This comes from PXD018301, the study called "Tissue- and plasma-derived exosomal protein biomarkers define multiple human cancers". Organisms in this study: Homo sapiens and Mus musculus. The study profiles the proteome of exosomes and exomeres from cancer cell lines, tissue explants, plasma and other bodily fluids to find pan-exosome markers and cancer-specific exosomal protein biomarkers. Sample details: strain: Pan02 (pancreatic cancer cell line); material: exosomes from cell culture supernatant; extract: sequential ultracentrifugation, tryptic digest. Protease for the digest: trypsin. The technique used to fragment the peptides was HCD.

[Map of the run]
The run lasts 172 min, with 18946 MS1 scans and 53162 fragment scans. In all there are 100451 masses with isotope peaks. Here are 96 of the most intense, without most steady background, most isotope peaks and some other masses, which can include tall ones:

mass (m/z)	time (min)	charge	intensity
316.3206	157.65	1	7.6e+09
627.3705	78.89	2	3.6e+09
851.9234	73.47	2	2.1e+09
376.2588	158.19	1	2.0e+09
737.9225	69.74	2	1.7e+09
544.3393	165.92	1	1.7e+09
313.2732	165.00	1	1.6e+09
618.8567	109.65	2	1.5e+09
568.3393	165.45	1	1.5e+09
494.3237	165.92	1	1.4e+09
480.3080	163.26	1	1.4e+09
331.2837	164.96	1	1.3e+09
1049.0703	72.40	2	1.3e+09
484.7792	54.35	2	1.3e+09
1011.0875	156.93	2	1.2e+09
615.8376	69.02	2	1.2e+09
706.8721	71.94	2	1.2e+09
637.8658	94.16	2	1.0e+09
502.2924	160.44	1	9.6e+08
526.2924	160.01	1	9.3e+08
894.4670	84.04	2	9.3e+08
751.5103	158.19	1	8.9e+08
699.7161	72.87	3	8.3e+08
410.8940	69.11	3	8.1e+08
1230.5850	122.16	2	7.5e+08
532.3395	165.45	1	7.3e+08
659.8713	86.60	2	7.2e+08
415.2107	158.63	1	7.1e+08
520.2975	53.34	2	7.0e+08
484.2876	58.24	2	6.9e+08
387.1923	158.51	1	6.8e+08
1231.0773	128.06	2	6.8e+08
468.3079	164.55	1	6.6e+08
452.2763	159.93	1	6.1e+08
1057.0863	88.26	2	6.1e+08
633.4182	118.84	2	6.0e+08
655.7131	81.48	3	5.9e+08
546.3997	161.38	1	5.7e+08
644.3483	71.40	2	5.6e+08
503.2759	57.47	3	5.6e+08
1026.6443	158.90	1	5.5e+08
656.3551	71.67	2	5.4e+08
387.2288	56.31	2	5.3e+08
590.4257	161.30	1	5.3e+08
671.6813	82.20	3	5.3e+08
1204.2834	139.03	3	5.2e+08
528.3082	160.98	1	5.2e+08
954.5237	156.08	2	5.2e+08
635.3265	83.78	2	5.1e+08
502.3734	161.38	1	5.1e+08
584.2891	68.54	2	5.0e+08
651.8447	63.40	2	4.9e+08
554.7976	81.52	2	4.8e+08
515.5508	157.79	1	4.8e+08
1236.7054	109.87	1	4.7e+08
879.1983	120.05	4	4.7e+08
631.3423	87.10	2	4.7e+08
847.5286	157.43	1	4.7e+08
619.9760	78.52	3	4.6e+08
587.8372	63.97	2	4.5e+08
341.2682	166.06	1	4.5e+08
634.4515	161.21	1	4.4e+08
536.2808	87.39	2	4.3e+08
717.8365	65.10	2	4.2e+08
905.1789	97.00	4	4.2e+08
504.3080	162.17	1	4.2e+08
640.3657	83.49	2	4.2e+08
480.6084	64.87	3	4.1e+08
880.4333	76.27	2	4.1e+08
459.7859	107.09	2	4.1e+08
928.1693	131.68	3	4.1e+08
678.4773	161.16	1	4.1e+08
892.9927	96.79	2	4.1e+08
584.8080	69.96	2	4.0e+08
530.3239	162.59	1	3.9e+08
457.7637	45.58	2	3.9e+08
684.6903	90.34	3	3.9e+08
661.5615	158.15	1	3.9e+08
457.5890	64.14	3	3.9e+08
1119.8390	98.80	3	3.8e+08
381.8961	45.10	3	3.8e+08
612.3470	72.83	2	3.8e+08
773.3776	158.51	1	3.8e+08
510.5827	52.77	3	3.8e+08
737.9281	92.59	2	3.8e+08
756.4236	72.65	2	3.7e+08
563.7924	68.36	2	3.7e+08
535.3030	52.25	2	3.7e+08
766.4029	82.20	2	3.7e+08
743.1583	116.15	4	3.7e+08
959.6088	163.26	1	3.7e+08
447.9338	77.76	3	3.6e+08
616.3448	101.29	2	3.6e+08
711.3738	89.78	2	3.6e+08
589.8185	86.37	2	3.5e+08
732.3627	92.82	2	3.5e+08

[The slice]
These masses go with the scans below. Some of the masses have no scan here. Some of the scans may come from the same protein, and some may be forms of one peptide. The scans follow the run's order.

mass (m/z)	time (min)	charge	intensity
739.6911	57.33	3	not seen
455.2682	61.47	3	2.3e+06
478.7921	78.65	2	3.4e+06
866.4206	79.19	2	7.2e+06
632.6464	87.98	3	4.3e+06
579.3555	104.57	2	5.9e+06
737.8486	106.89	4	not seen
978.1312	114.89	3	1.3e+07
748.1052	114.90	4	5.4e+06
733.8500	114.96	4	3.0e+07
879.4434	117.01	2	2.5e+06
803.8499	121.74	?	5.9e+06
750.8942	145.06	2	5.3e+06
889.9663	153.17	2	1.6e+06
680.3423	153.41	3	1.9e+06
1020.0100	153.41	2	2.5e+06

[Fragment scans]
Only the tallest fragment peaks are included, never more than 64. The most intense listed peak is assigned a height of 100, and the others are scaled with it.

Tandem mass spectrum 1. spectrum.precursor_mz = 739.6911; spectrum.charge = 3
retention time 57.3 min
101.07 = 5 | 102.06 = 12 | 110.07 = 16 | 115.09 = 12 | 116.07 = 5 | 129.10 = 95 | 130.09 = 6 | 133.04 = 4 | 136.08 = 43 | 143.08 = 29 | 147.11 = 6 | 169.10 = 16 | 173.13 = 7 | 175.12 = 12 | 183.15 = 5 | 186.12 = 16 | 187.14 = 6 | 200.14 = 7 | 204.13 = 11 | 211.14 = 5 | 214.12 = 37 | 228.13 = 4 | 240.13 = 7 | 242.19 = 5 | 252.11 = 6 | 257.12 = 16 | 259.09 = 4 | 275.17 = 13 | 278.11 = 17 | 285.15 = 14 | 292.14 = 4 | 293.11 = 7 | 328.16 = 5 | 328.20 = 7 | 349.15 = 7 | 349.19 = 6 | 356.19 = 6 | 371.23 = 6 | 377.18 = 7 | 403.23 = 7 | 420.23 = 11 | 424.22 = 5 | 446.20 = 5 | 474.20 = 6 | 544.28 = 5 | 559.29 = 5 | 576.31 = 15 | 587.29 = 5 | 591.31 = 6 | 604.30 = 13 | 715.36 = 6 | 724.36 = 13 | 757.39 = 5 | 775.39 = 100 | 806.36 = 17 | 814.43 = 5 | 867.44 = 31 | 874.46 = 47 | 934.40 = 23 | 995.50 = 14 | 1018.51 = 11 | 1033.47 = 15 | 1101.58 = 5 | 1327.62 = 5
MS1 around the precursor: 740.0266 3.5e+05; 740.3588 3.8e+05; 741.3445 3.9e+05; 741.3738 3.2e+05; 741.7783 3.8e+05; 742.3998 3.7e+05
Peak annotations:
* 175.12 = y1
* 576.31 = y6
* 867.44 = y8
* 995.50 = y10
* 242.19 = b2
* 371.23 = b3
* 559.29 = y6-NH3
* 377.18 = y7-NH3++
* 102.06 = imm(E)
* 110.07 = imm(H)
* 136.08 = imm(Y)
Likeliest peptide: IKEEYEVAEMGAPH(+57.02)GSASVR (prob. 40%); none of these (prob. 60%)

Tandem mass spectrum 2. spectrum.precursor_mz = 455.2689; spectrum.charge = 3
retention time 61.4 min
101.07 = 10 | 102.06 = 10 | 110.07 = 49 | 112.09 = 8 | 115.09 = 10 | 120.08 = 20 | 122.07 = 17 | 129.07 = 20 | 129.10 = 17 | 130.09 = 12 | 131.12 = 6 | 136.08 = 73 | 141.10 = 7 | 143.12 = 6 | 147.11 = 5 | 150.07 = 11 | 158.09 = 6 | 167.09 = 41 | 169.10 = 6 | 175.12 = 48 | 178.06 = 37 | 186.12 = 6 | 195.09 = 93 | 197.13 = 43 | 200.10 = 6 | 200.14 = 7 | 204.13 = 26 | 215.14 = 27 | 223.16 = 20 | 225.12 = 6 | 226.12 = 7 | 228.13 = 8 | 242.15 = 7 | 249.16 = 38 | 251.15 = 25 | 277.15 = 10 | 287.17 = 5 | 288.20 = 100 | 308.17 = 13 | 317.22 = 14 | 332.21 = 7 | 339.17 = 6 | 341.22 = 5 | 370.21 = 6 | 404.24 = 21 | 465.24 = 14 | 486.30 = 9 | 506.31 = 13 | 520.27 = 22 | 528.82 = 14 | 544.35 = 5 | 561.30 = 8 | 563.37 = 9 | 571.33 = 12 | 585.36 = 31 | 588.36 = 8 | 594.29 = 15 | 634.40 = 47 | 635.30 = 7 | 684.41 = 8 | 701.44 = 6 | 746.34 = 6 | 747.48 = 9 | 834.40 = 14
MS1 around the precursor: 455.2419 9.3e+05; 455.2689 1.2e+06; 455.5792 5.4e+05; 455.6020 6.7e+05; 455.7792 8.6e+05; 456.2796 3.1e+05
Peak annotations:
* 175.12 = y1
* 588.36 = y5
* 701.44 = y6
* 528.82 = y9++
* 585.36 = y10++
* 195.09 = b2
* 308.17 = b3
* 158.09 = y1-NH3
* 571.33 = y5-NH3
* 684.41 = y6-NH3
* 167.09 = a2
* 341.22 = int(QVL)
* 370.21 = int(LQQ)
* 101.07 = imm(Q)
* 110.07 = imm(H)
* 112.09 = imm(R-NH3)
Likeliest peptide: GHLQQVLSGLRR (prob. 90%)

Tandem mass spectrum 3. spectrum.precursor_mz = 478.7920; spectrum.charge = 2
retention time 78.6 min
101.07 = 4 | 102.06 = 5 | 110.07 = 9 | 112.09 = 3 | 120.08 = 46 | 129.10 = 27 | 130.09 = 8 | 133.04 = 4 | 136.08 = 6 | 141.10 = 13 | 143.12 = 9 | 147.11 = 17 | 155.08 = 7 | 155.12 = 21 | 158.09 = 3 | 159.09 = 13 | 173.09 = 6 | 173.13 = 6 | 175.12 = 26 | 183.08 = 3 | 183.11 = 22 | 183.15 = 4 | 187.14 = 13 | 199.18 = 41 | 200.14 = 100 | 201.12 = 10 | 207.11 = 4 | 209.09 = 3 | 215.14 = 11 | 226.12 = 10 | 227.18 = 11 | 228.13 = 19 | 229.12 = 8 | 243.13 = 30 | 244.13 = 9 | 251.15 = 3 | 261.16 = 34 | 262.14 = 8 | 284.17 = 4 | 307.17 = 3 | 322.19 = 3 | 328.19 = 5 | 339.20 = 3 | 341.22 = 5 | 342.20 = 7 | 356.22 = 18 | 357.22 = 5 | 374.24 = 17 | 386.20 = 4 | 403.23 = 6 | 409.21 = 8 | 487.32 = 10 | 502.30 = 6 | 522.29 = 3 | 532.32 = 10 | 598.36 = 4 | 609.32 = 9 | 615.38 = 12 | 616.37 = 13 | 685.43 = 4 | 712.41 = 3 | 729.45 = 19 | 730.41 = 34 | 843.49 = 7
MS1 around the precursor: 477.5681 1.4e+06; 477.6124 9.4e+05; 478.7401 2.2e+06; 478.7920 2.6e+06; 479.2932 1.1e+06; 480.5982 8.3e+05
Peak annotations:
* 147.11 = y1
* 374.24 = y3
* 487.32 = y4
* 615.38 = y5
* 843.49 = y7
* 342.20 = b3
* 129.10 = y1-H2O
* 130.09 = y1-NH3
* 357.22 = y3-NH3
* 598.36 = y5-NH3
* 101.07 = imm(Q)
* 102.06 = imm(E)
Likeliest peptide: LVEQLNLK (prob. 80%); none of these (prob. 20%)

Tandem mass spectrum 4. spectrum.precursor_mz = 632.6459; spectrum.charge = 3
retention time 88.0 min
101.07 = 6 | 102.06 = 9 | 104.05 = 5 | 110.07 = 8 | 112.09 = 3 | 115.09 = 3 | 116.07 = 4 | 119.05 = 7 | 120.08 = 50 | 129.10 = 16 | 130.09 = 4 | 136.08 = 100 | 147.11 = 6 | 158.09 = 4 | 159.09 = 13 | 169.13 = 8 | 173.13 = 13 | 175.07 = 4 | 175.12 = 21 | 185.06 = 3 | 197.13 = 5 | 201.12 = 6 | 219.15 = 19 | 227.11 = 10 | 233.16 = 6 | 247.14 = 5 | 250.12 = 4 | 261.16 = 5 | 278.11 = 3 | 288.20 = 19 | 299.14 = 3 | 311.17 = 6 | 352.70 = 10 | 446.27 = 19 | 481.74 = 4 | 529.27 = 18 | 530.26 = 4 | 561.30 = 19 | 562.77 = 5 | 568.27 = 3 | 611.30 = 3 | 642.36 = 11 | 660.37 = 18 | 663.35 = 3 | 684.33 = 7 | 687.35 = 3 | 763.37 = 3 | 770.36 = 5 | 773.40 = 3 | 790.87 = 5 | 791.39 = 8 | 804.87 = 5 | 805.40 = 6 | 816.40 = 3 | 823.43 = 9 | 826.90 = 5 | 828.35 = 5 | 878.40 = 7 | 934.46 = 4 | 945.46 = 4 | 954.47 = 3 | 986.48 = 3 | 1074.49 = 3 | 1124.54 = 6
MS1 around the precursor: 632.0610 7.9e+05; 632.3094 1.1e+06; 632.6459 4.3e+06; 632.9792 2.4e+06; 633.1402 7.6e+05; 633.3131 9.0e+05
Peak annotations:
* 175.12 = y1
* 288.20 = y2
* 352.70 = y5++
* 481.74 = y7++
* 684.33 = y10++
* 770.36 = y12++
* 826.90 = y13++
* 529.27 = b5
* 642.36 = b6
* 934.46 = b8
* 804.87 = b13++
* 158.09 = y1-NH3
* 816.40 = y6-NH3
* 1074.49 = y8-NH3
* 227.11 = b2-NH3
* 102.06 = imm(E)
* 104.05 = imm(M)
* 112.09 = imm(R-NH3)
* 136.08 = imm(Y)
Likeliest peptide: SRLGDLYEEEMRELR (prob. 99%)

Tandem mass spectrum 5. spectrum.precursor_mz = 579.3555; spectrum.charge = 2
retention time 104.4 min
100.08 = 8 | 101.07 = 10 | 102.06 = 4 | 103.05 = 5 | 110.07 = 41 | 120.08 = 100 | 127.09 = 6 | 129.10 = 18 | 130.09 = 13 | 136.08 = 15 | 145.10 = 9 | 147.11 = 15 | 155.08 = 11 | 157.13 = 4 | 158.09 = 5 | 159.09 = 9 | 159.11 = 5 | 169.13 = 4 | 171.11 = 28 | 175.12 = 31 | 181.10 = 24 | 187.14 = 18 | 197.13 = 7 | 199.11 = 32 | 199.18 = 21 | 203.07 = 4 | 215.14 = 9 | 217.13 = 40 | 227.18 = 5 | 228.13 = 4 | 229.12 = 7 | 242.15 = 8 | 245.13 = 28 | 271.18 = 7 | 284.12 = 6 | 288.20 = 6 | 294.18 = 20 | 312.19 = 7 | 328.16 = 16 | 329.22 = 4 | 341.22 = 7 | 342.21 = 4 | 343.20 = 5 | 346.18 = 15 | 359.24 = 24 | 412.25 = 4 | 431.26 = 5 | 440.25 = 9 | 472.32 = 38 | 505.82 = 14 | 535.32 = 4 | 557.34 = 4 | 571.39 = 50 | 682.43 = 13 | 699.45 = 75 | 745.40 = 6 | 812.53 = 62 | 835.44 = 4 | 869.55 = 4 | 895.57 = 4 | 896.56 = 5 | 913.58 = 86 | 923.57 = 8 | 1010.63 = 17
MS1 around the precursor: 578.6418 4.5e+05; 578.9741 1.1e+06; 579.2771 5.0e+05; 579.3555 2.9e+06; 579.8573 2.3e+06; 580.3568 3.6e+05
Peak annotations:
* 175.12 = y1
* 288.20 = y2
* 359.24 = y3
* 472.32 = y4
* 571.39 = y5
* 699.45 = y6
* 812.53 = y7
* 913.58 = y8
* 1010.63 = y9
* 505.82 = y9++
* 245.13 = b2
* 346.18 = b3
* 158.09 = y1-NH3
* 271.18 = y2-NH3
* 342.21 = y3-NH3
* 682.43 = y6-NH3
* 895.57 = y8-H2O
* 896.56 = y8-NH3
* 328.16 = b3-H2O
* 217.13 = a2
* 171.11 = int(PT-CO)
* 181.10 = int(PT-H2O)
* 187.14 = int(TL-CO)
* 197.13 = int(TL-H2O)
* 199.11 = int(PT)
* 215.14 = int(TL)
* 228.13 = int(QV)
* 242.15 = int(LQ)
* 294.18 = int(PTL-H2O)
* 312.19 = int(PTL)
* 341.22 = int(LQV)
* 343.20 = int(TLQ)
* 412.25 = int(QVLA)
* 440.25 = int(PTLQ)
* 101.07 = imm(Q)
* 120.08 = imm(F)
Likeliest peptide: FPTLQVLALR (prob. 99%)

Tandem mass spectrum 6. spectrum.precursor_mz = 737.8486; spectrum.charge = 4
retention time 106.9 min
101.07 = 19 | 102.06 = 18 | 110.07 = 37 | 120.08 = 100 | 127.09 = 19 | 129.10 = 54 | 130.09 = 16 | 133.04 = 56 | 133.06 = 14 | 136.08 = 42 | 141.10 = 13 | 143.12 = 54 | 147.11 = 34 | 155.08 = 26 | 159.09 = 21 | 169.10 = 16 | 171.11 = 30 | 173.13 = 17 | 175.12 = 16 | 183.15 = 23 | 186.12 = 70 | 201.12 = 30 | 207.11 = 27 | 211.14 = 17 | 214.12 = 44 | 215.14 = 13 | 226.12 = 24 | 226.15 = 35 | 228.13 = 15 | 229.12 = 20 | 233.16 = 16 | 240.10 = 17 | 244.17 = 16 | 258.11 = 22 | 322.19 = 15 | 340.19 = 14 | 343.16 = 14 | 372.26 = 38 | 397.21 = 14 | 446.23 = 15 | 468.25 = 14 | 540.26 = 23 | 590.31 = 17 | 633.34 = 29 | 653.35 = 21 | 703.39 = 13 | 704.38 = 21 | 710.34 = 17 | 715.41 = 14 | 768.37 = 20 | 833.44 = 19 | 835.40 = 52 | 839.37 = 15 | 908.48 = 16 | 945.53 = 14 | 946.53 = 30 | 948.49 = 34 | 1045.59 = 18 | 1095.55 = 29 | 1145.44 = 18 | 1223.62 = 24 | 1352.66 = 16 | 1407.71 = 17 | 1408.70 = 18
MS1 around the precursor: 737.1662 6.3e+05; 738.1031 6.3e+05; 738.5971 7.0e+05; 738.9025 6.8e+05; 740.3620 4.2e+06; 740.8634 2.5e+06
Peak annotations:
* 147.11 = y1
* 372.26 = y3
* 633.34 = y5
* 835.40 = y7
* 948.49 = y8
* 1095.55 = y9
* 1223.62 = y10
* 1352.66 = y11
* 322.19 = b3
* 540.26 = b5
* 653.35 = b6
* 768.37 = b7
* 1145.44 = b10
* 129.10 = y1-H2O
* 130.09 = y1-NH3
* 226.12 = int(AGP)
* 340.19 = int(PLE)
* 397.21 = int(GPLE)
* 468.25 = int(PLEQ)
* 101.07 = imm(Q)
* 102.06 = imm(E)
* 110.07 = imm(H)
* 120.08 = imm(F)
* 133.04 = imm(C(cam))
Likeliest peptide: AIHM(+15.99)ALDC(+57.02)C(+57.02)GIAGPLEQFISDTC(+57.02)PKK (prob. 99%)

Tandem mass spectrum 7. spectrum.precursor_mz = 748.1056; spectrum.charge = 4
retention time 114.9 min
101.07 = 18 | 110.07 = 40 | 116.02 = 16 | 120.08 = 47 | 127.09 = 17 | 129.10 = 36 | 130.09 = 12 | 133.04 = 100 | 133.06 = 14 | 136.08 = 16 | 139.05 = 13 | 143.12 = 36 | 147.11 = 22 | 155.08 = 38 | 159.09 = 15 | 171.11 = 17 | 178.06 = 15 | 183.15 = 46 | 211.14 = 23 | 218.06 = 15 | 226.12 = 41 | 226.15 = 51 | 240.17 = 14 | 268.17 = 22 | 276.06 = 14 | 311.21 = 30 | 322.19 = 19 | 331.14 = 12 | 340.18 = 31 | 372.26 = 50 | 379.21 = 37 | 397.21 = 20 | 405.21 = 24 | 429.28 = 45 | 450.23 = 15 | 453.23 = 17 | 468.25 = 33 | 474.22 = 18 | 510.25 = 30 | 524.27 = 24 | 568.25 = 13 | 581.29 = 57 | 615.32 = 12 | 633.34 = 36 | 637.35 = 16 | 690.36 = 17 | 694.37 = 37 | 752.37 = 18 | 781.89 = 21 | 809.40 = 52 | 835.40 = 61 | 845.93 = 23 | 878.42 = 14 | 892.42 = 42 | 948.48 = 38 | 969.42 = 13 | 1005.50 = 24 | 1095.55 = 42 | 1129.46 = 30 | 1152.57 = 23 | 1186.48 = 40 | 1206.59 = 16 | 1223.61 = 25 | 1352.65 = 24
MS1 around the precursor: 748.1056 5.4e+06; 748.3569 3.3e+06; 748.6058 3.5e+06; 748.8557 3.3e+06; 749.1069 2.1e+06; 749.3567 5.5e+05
Peak annotations:
* 147.11 = y1
* 372.26 = y3
* 633.34 = y5
* 835.40 = y7
* 948.48 = y8
* 1095.55 = y9
* 1223.61 = y10
* 1352.65 = y11
* 781.89 = y13++
* 845.93 = y15++
* 379.21 = b3
* 510.25 = b4
* 581.29 = b5
* 694.37 = b6
* 809.40 = b7
* 405.21 = b7++
* 969.42 = b8
* 1129.46 = b9
* 1186.48 = b10
* 129.10 = y1-H2O
* 130.09 = y1-NH3
* 1206.59 = y10-NH3
* 101.07 = a1
* 127.09 = int(GP-CO)
* 143.12 = int(GI-CO)
* 155.08 = int(GP)
* 171.11 = int(GI)
* 183.15 = int(PL-CO)
* 211.14 = int(PL)
* 218.06 = int(C(+57.02)G)
* 226.12 = int(AGP)
* 226.15 = int(PK)
* 268.17 = int(GPL)
* 276.06 = int(DC(+57.02))
* 331.14 = int(C(+57.02)GI)
* 340.18 = int(PLE)
* 397.21 = int(GPLE)
* 453.23 = int(IHMA)
* 468.25 = int(PLEQ)
* 615.32 = int(PLEQF)
* 110.07 = imm(H)
* 120.08 = imm(F)
* 133.04 = imm(C(cam))
Likeliest peptide: (+57.02)-AIHMALDC(+57.02)C(+57.02)GIAGPLEQFISDTC(+57.02)PKK (prob. 40%); AIH(+57.02)MALDC(+57.02)C(+57.02)GIAGPLEQFISDTC(+57.02)PKK (prob. 30%); none of these (prob. 30%)

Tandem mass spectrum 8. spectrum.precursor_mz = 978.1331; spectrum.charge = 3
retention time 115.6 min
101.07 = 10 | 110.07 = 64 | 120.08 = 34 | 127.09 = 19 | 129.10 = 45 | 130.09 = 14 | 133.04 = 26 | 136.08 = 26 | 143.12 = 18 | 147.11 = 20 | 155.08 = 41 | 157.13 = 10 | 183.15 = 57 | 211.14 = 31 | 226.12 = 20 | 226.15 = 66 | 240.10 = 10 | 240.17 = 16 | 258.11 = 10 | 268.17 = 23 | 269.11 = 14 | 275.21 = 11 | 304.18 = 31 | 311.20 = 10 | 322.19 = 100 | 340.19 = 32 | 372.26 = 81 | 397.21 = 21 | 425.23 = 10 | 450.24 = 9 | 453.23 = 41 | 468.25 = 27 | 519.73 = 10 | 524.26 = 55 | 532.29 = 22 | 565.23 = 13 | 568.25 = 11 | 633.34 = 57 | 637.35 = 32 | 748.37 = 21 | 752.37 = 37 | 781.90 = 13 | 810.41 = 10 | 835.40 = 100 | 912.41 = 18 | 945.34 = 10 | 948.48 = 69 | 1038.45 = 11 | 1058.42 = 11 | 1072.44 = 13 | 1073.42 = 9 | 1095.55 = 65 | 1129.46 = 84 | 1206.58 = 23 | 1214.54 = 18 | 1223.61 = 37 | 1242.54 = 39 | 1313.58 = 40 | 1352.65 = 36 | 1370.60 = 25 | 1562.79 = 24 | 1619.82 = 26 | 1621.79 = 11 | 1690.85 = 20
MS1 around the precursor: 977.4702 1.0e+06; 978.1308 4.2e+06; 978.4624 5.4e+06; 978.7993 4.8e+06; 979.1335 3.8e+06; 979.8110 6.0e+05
Relative to scan 6, this peptide measures about 15.99 Da lighter. The peaks in common include scan 6's y1, y3, y5, y7, y8, y9, y10 and y11. Moved by the same mass: scan 6's b5 to 524.26, b6 to 637.35, b7 to 752.37, b10 to 1129.46.
Peak annotations:
* 147.11 = y1
* 275.21 = y2
* 372.26 = y3
* 532.29 = y4
* 633.34 = y5
* 748.37 = y6
* 835.40 = y7
* 948.48 = y8
* 1095.55 = y9
* 1223.61 = y10
* 1352.65 = y11
* 1562.79 = y13
* 781.90 = y13++
* 1619.82 = y14
* 810.41 = y14++
* 1690.85 = y15
* 322.19 = b3
* 453.23 = b4
* 524.26 = b5
* 637.35 = b6
* 752.37 = b7
* 912.41 = b8
* 1072.44 = b9
* 1129.46 = b10
* 565.23 = b10++
* 1242.54 = b11
* 1313.58 = b12
* 1370.60 = b13
* 129.10 = y1-H2O
* 130.09 = y1-NH3
* 1206.58 = y10-NH3
* 304.18 = b3-H2O
* 157.13 = a2
* 425.23 = a4
* 1214.54 = a11
* 127.09 = int(GP-CO)
* 155.08 = int(GP)
* 183.15 = int(PL-CO)
* 211.14 = int(PL)
* 226.12 = int(AGP)
* 226.15 = int(PK)
* 240.10 = int(EQ-H2O)
* 258.11 = int(EQ)
* 268.17 = int(GPL)
* 269.11 = int(HM)
* 340.19 = int(PLE)
* 397.21 = int(GPLE)
* 468.25 = int(PLEQ)
* 101.07 = imm(Q)
* 110.07 = imm(H)
* 120.08 = imm(F)
* 133.04 = imm(C(cam))
Likeliest peptide: AIHMALDC(+57.02)C(+57.02)GIAGPLEQFISDTC(+57.02)PKK (prob. 99%)

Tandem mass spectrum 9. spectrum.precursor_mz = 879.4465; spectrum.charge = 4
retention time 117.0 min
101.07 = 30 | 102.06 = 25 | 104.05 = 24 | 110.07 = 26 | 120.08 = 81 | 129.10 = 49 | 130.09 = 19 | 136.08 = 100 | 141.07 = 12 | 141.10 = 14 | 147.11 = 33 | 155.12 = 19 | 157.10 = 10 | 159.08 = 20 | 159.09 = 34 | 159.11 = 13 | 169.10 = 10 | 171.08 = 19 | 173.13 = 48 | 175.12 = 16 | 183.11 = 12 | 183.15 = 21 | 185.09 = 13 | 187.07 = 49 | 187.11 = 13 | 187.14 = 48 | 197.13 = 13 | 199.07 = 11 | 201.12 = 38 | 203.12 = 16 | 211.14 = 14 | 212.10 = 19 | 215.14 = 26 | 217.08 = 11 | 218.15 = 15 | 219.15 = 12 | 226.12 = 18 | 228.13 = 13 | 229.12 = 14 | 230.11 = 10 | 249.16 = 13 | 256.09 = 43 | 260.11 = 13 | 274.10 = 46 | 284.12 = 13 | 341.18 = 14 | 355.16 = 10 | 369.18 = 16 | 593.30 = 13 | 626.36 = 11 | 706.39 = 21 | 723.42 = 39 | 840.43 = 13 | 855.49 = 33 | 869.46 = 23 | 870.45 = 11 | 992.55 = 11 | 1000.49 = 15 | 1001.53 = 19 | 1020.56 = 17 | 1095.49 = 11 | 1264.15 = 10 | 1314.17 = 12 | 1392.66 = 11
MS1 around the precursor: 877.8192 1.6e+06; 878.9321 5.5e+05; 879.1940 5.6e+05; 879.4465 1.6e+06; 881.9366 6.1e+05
Peak annotations:
* 147.11 = y1
* 218.15 = y2
* 855.49 = y9
* 187.07 = b2
* 274.10 = b3
* 129.10 = y1-H2O
* 130.09 = y1-NH3
* 201.12 = y2-NH3
* 256.09 = b3-H2O
* 369.18 = b4-H2O
* 159.08 = a2
* 226.12 = int(PGA)
* 228.13 = int(GAV)
* 101.07 = imm(Q)
* 102.06 = imm(E)
* 104.05 = imm(M)
* 110.07 = imm(H)
* 136.08 = imm(Y)
Likeliest peptide: GESLADSVQTMSC(+57.02)YADVIVLRHPQPGAVELAAK at M+2 (prob. 55%); none of these (prob. 45%)

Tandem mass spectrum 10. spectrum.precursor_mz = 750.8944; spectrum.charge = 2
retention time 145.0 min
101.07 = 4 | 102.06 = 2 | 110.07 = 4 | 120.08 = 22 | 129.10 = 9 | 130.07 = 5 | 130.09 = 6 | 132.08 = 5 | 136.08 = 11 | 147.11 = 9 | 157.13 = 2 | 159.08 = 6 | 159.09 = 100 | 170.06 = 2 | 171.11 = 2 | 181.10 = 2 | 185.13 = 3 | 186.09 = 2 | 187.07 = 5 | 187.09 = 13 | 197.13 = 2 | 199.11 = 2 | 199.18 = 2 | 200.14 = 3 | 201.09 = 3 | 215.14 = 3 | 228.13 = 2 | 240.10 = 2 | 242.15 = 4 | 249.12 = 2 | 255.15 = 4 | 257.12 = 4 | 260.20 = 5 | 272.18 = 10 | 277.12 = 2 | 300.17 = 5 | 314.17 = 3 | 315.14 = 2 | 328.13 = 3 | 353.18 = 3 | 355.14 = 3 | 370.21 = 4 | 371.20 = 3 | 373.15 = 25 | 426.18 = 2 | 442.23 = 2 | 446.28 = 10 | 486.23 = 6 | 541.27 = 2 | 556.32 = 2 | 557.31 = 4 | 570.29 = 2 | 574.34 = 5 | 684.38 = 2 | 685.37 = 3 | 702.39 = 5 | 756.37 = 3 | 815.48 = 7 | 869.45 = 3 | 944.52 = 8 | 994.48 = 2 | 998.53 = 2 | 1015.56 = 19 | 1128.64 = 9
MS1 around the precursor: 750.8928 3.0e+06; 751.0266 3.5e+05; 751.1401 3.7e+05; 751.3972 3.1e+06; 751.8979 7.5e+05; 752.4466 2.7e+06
Peak annotations:
* 147.11 = y1
* 260.20 = y2
* 446.28 = y3
* 574.34 = y4
* 702.39 = y5
* 815.48 = y6
* 944.52 = y7
* 1015.56 = y8
* 1128.64 = y9
* 187.07 = b2
* 373.15 = b3
* 486.23 = b4
* 129.10 = y1-H2O
* 130.09 = y1-NH3
* 557.31 = y4-NH3
* 685.37 = y5-NH3
* 998.53 = y8-NH3
* 684.38 = y11-H2O++
* 355.14 = b3-H2O
* 159.08 = a2
* 157.13 = int(LA-CO)
* 185.13 = int(LA)
* 201.09 = int(AE)
* 242.15 = int(LQ)
* 257.12 = int(QQ)
* 272.18 = int(WL-CO)
* 300.17 = int(WL)
* 314.17 = int(LAE)
* 315.14 = int(QW)
* 370.21 = int(LQQ)
* 442.23 = int(AELQ)
* 101.07 = imm(Q)
* 102.06 = imm(E)
* 159.09 = imm(W)
Likeliest peptide: DAWLAELQQWLK (prob. 99%)

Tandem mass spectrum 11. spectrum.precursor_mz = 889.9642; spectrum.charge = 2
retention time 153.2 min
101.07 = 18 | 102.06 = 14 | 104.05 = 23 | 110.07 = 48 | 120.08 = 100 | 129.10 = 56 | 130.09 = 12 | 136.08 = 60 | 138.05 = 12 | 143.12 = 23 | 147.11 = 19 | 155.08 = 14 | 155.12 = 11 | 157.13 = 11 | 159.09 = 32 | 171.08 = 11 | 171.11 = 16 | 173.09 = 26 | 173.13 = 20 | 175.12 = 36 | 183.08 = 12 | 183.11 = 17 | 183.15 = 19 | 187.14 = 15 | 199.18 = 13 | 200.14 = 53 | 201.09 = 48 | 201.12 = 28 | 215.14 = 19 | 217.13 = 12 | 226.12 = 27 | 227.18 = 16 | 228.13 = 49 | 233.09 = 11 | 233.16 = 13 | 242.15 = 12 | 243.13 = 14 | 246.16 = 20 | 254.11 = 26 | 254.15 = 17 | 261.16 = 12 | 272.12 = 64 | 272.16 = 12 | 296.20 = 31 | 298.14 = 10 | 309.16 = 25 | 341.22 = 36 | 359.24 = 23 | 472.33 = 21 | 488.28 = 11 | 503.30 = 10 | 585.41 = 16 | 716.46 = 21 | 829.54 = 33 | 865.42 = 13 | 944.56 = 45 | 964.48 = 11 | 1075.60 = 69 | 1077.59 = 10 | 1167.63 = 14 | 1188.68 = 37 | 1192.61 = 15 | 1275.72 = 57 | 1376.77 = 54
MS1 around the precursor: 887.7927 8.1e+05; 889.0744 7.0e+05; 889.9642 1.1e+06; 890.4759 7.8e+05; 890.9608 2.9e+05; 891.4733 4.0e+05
Peak annotations:
* 175.12 = y1
* 246.16 = y2
* 359.24 = y3
* 472.33 = y4
* 585.41 = y5
* 716.46 = y6
* 829.54 = y7
* 944.56 = y8
* 1075.60 = y9
* 1188.68 = y10
* 1275.72 = y11
* 1376.77 = y12
* 201.09 = b2
* 272.12 = b3
* 183.08 = b2-H2O
* 254.11 = b3-H2O
* 102.06 = a1
* 173.09 = a2
* 104.05 = imm(M)
Likeliest peptide: EAAMTSLMDLMLLLAR (prob. 99%)

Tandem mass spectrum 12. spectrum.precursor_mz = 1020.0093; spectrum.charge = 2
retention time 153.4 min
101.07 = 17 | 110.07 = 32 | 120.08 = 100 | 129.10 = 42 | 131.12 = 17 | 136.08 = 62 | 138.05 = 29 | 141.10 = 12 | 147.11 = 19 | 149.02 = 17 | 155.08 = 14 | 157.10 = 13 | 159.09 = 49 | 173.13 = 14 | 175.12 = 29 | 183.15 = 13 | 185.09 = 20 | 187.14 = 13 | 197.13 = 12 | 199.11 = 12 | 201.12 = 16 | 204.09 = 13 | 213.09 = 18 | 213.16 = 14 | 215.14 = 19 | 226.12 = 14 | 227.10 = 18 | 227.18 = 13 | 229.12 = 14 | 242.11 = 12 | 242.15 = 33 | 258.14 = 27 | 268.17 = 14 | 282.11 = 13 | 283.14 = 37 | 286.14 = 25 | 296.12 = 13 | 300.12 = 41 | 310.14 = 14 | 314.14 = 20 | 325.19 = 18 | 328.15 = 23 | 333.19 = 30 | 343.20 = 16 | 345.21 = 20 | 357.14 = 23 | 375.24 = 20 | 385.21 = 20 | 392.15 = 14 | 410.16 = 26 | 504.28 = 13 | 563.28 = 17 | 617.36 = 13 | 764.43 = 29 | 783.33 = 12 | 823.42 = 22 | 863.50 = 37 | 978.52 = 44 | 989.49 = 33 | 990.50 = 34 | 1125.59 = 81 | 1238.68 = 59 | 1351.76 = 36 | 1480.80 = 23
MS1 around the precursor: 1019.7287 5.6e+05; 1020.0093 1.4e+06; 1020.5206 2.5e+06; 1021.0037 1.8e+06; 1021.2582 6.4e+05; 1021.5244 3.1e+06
Peak annotations:
* 175.12 = y1
* 375.24 = y3
* 504.28 = y4
* 617.36 = y5
* 764.43 = y6
* 863.50 = y7
* 978.52 = y8
* 1125.59 = y9
* 1238.68 = y10
* 1351.76 = y11
* 1480.80 = y12
* 226.12 = b3
* 410.16 = b5-H2O
* 783.33 = b8-H2O
* 101.07 = a2
* 242.11 = int(GPS)
* 282.11 = int(PSD-H2O)
* 300.12 = int(PSD)
* 357.14 = int(GPSD)
* 120.08 = imm(F)
Likeliest peptide: AGPSDMELLFDVFLETVR (prob. 99%)

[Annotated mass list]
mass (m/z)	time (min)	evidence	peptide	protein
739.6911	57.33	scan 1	IKEEYEVAEMGAPH(+57.02)GSASVR (only a guess)	Ifitm3, if the peptide is right
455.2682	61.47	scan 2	GHLQQVLSGLRR	Tbcd
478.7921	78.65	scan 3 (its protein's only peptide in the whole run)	LVEQLNLK (uncertain)	Usp9y, if the peptide is right (rests on one peptide)
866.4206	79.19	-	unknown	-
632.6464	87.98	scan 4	SRLGDLYEEEMRELR	Vim
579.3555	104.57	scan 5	FPTLQVLALR	Cd14
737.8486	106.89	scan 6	AIHM(+15.99)ALDC(+57.02)C(+57.02)GIAGPLEQFISDTC(+57.02)PKK	Cd9
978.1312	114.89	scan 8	AIHMALDC(+57.02)C(+57.02)GIAGPLEQFISDTC(+57.02)PKK	Cd9
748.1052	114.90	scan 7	(+57.02)-AIHMALDC(+57.02)C(+57.02)GIAGPLEQFISDTC(+57.02)PKK (only a guess)	Cd9, if the peptide is right
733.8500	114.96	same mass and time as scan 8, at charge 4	AIHMALDC(+57.02)C(+57.02)GIAGPLEQFISDTC(+57.02)PKK	Cd9
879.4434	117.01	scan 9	GESLADSVQTMSC(+57.02)YADVIVLRHPQPGAVELAAK at M+2 (uncertain)	Cad, if the peptide is right
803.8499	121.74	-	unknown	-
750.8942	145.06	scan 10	DAWLAELQQWLK	Cd14
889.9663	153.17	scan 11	EAAMTSLMDLMLLLAR	Tbcd
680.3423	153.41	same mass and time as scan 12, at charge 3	AGPSDMELLFDVFLETVR	Cad
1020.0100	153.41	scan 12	AGPSDMELLFDVFLETVR	Cad

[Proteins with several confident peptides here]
- Scans 2 and 11: 2 peptides of Tubulin-specific chaperone D (Tbcd, Q8BYA0). These scans cover residues 791-802 and 876-891 of its 1196 residues.
- Scans 5 and 10: 2 peptides of Monocyte differentiation antigen CD14 (Cd14, P10810). These scans cover residues 154-165 and 217-226 of its 366 residues.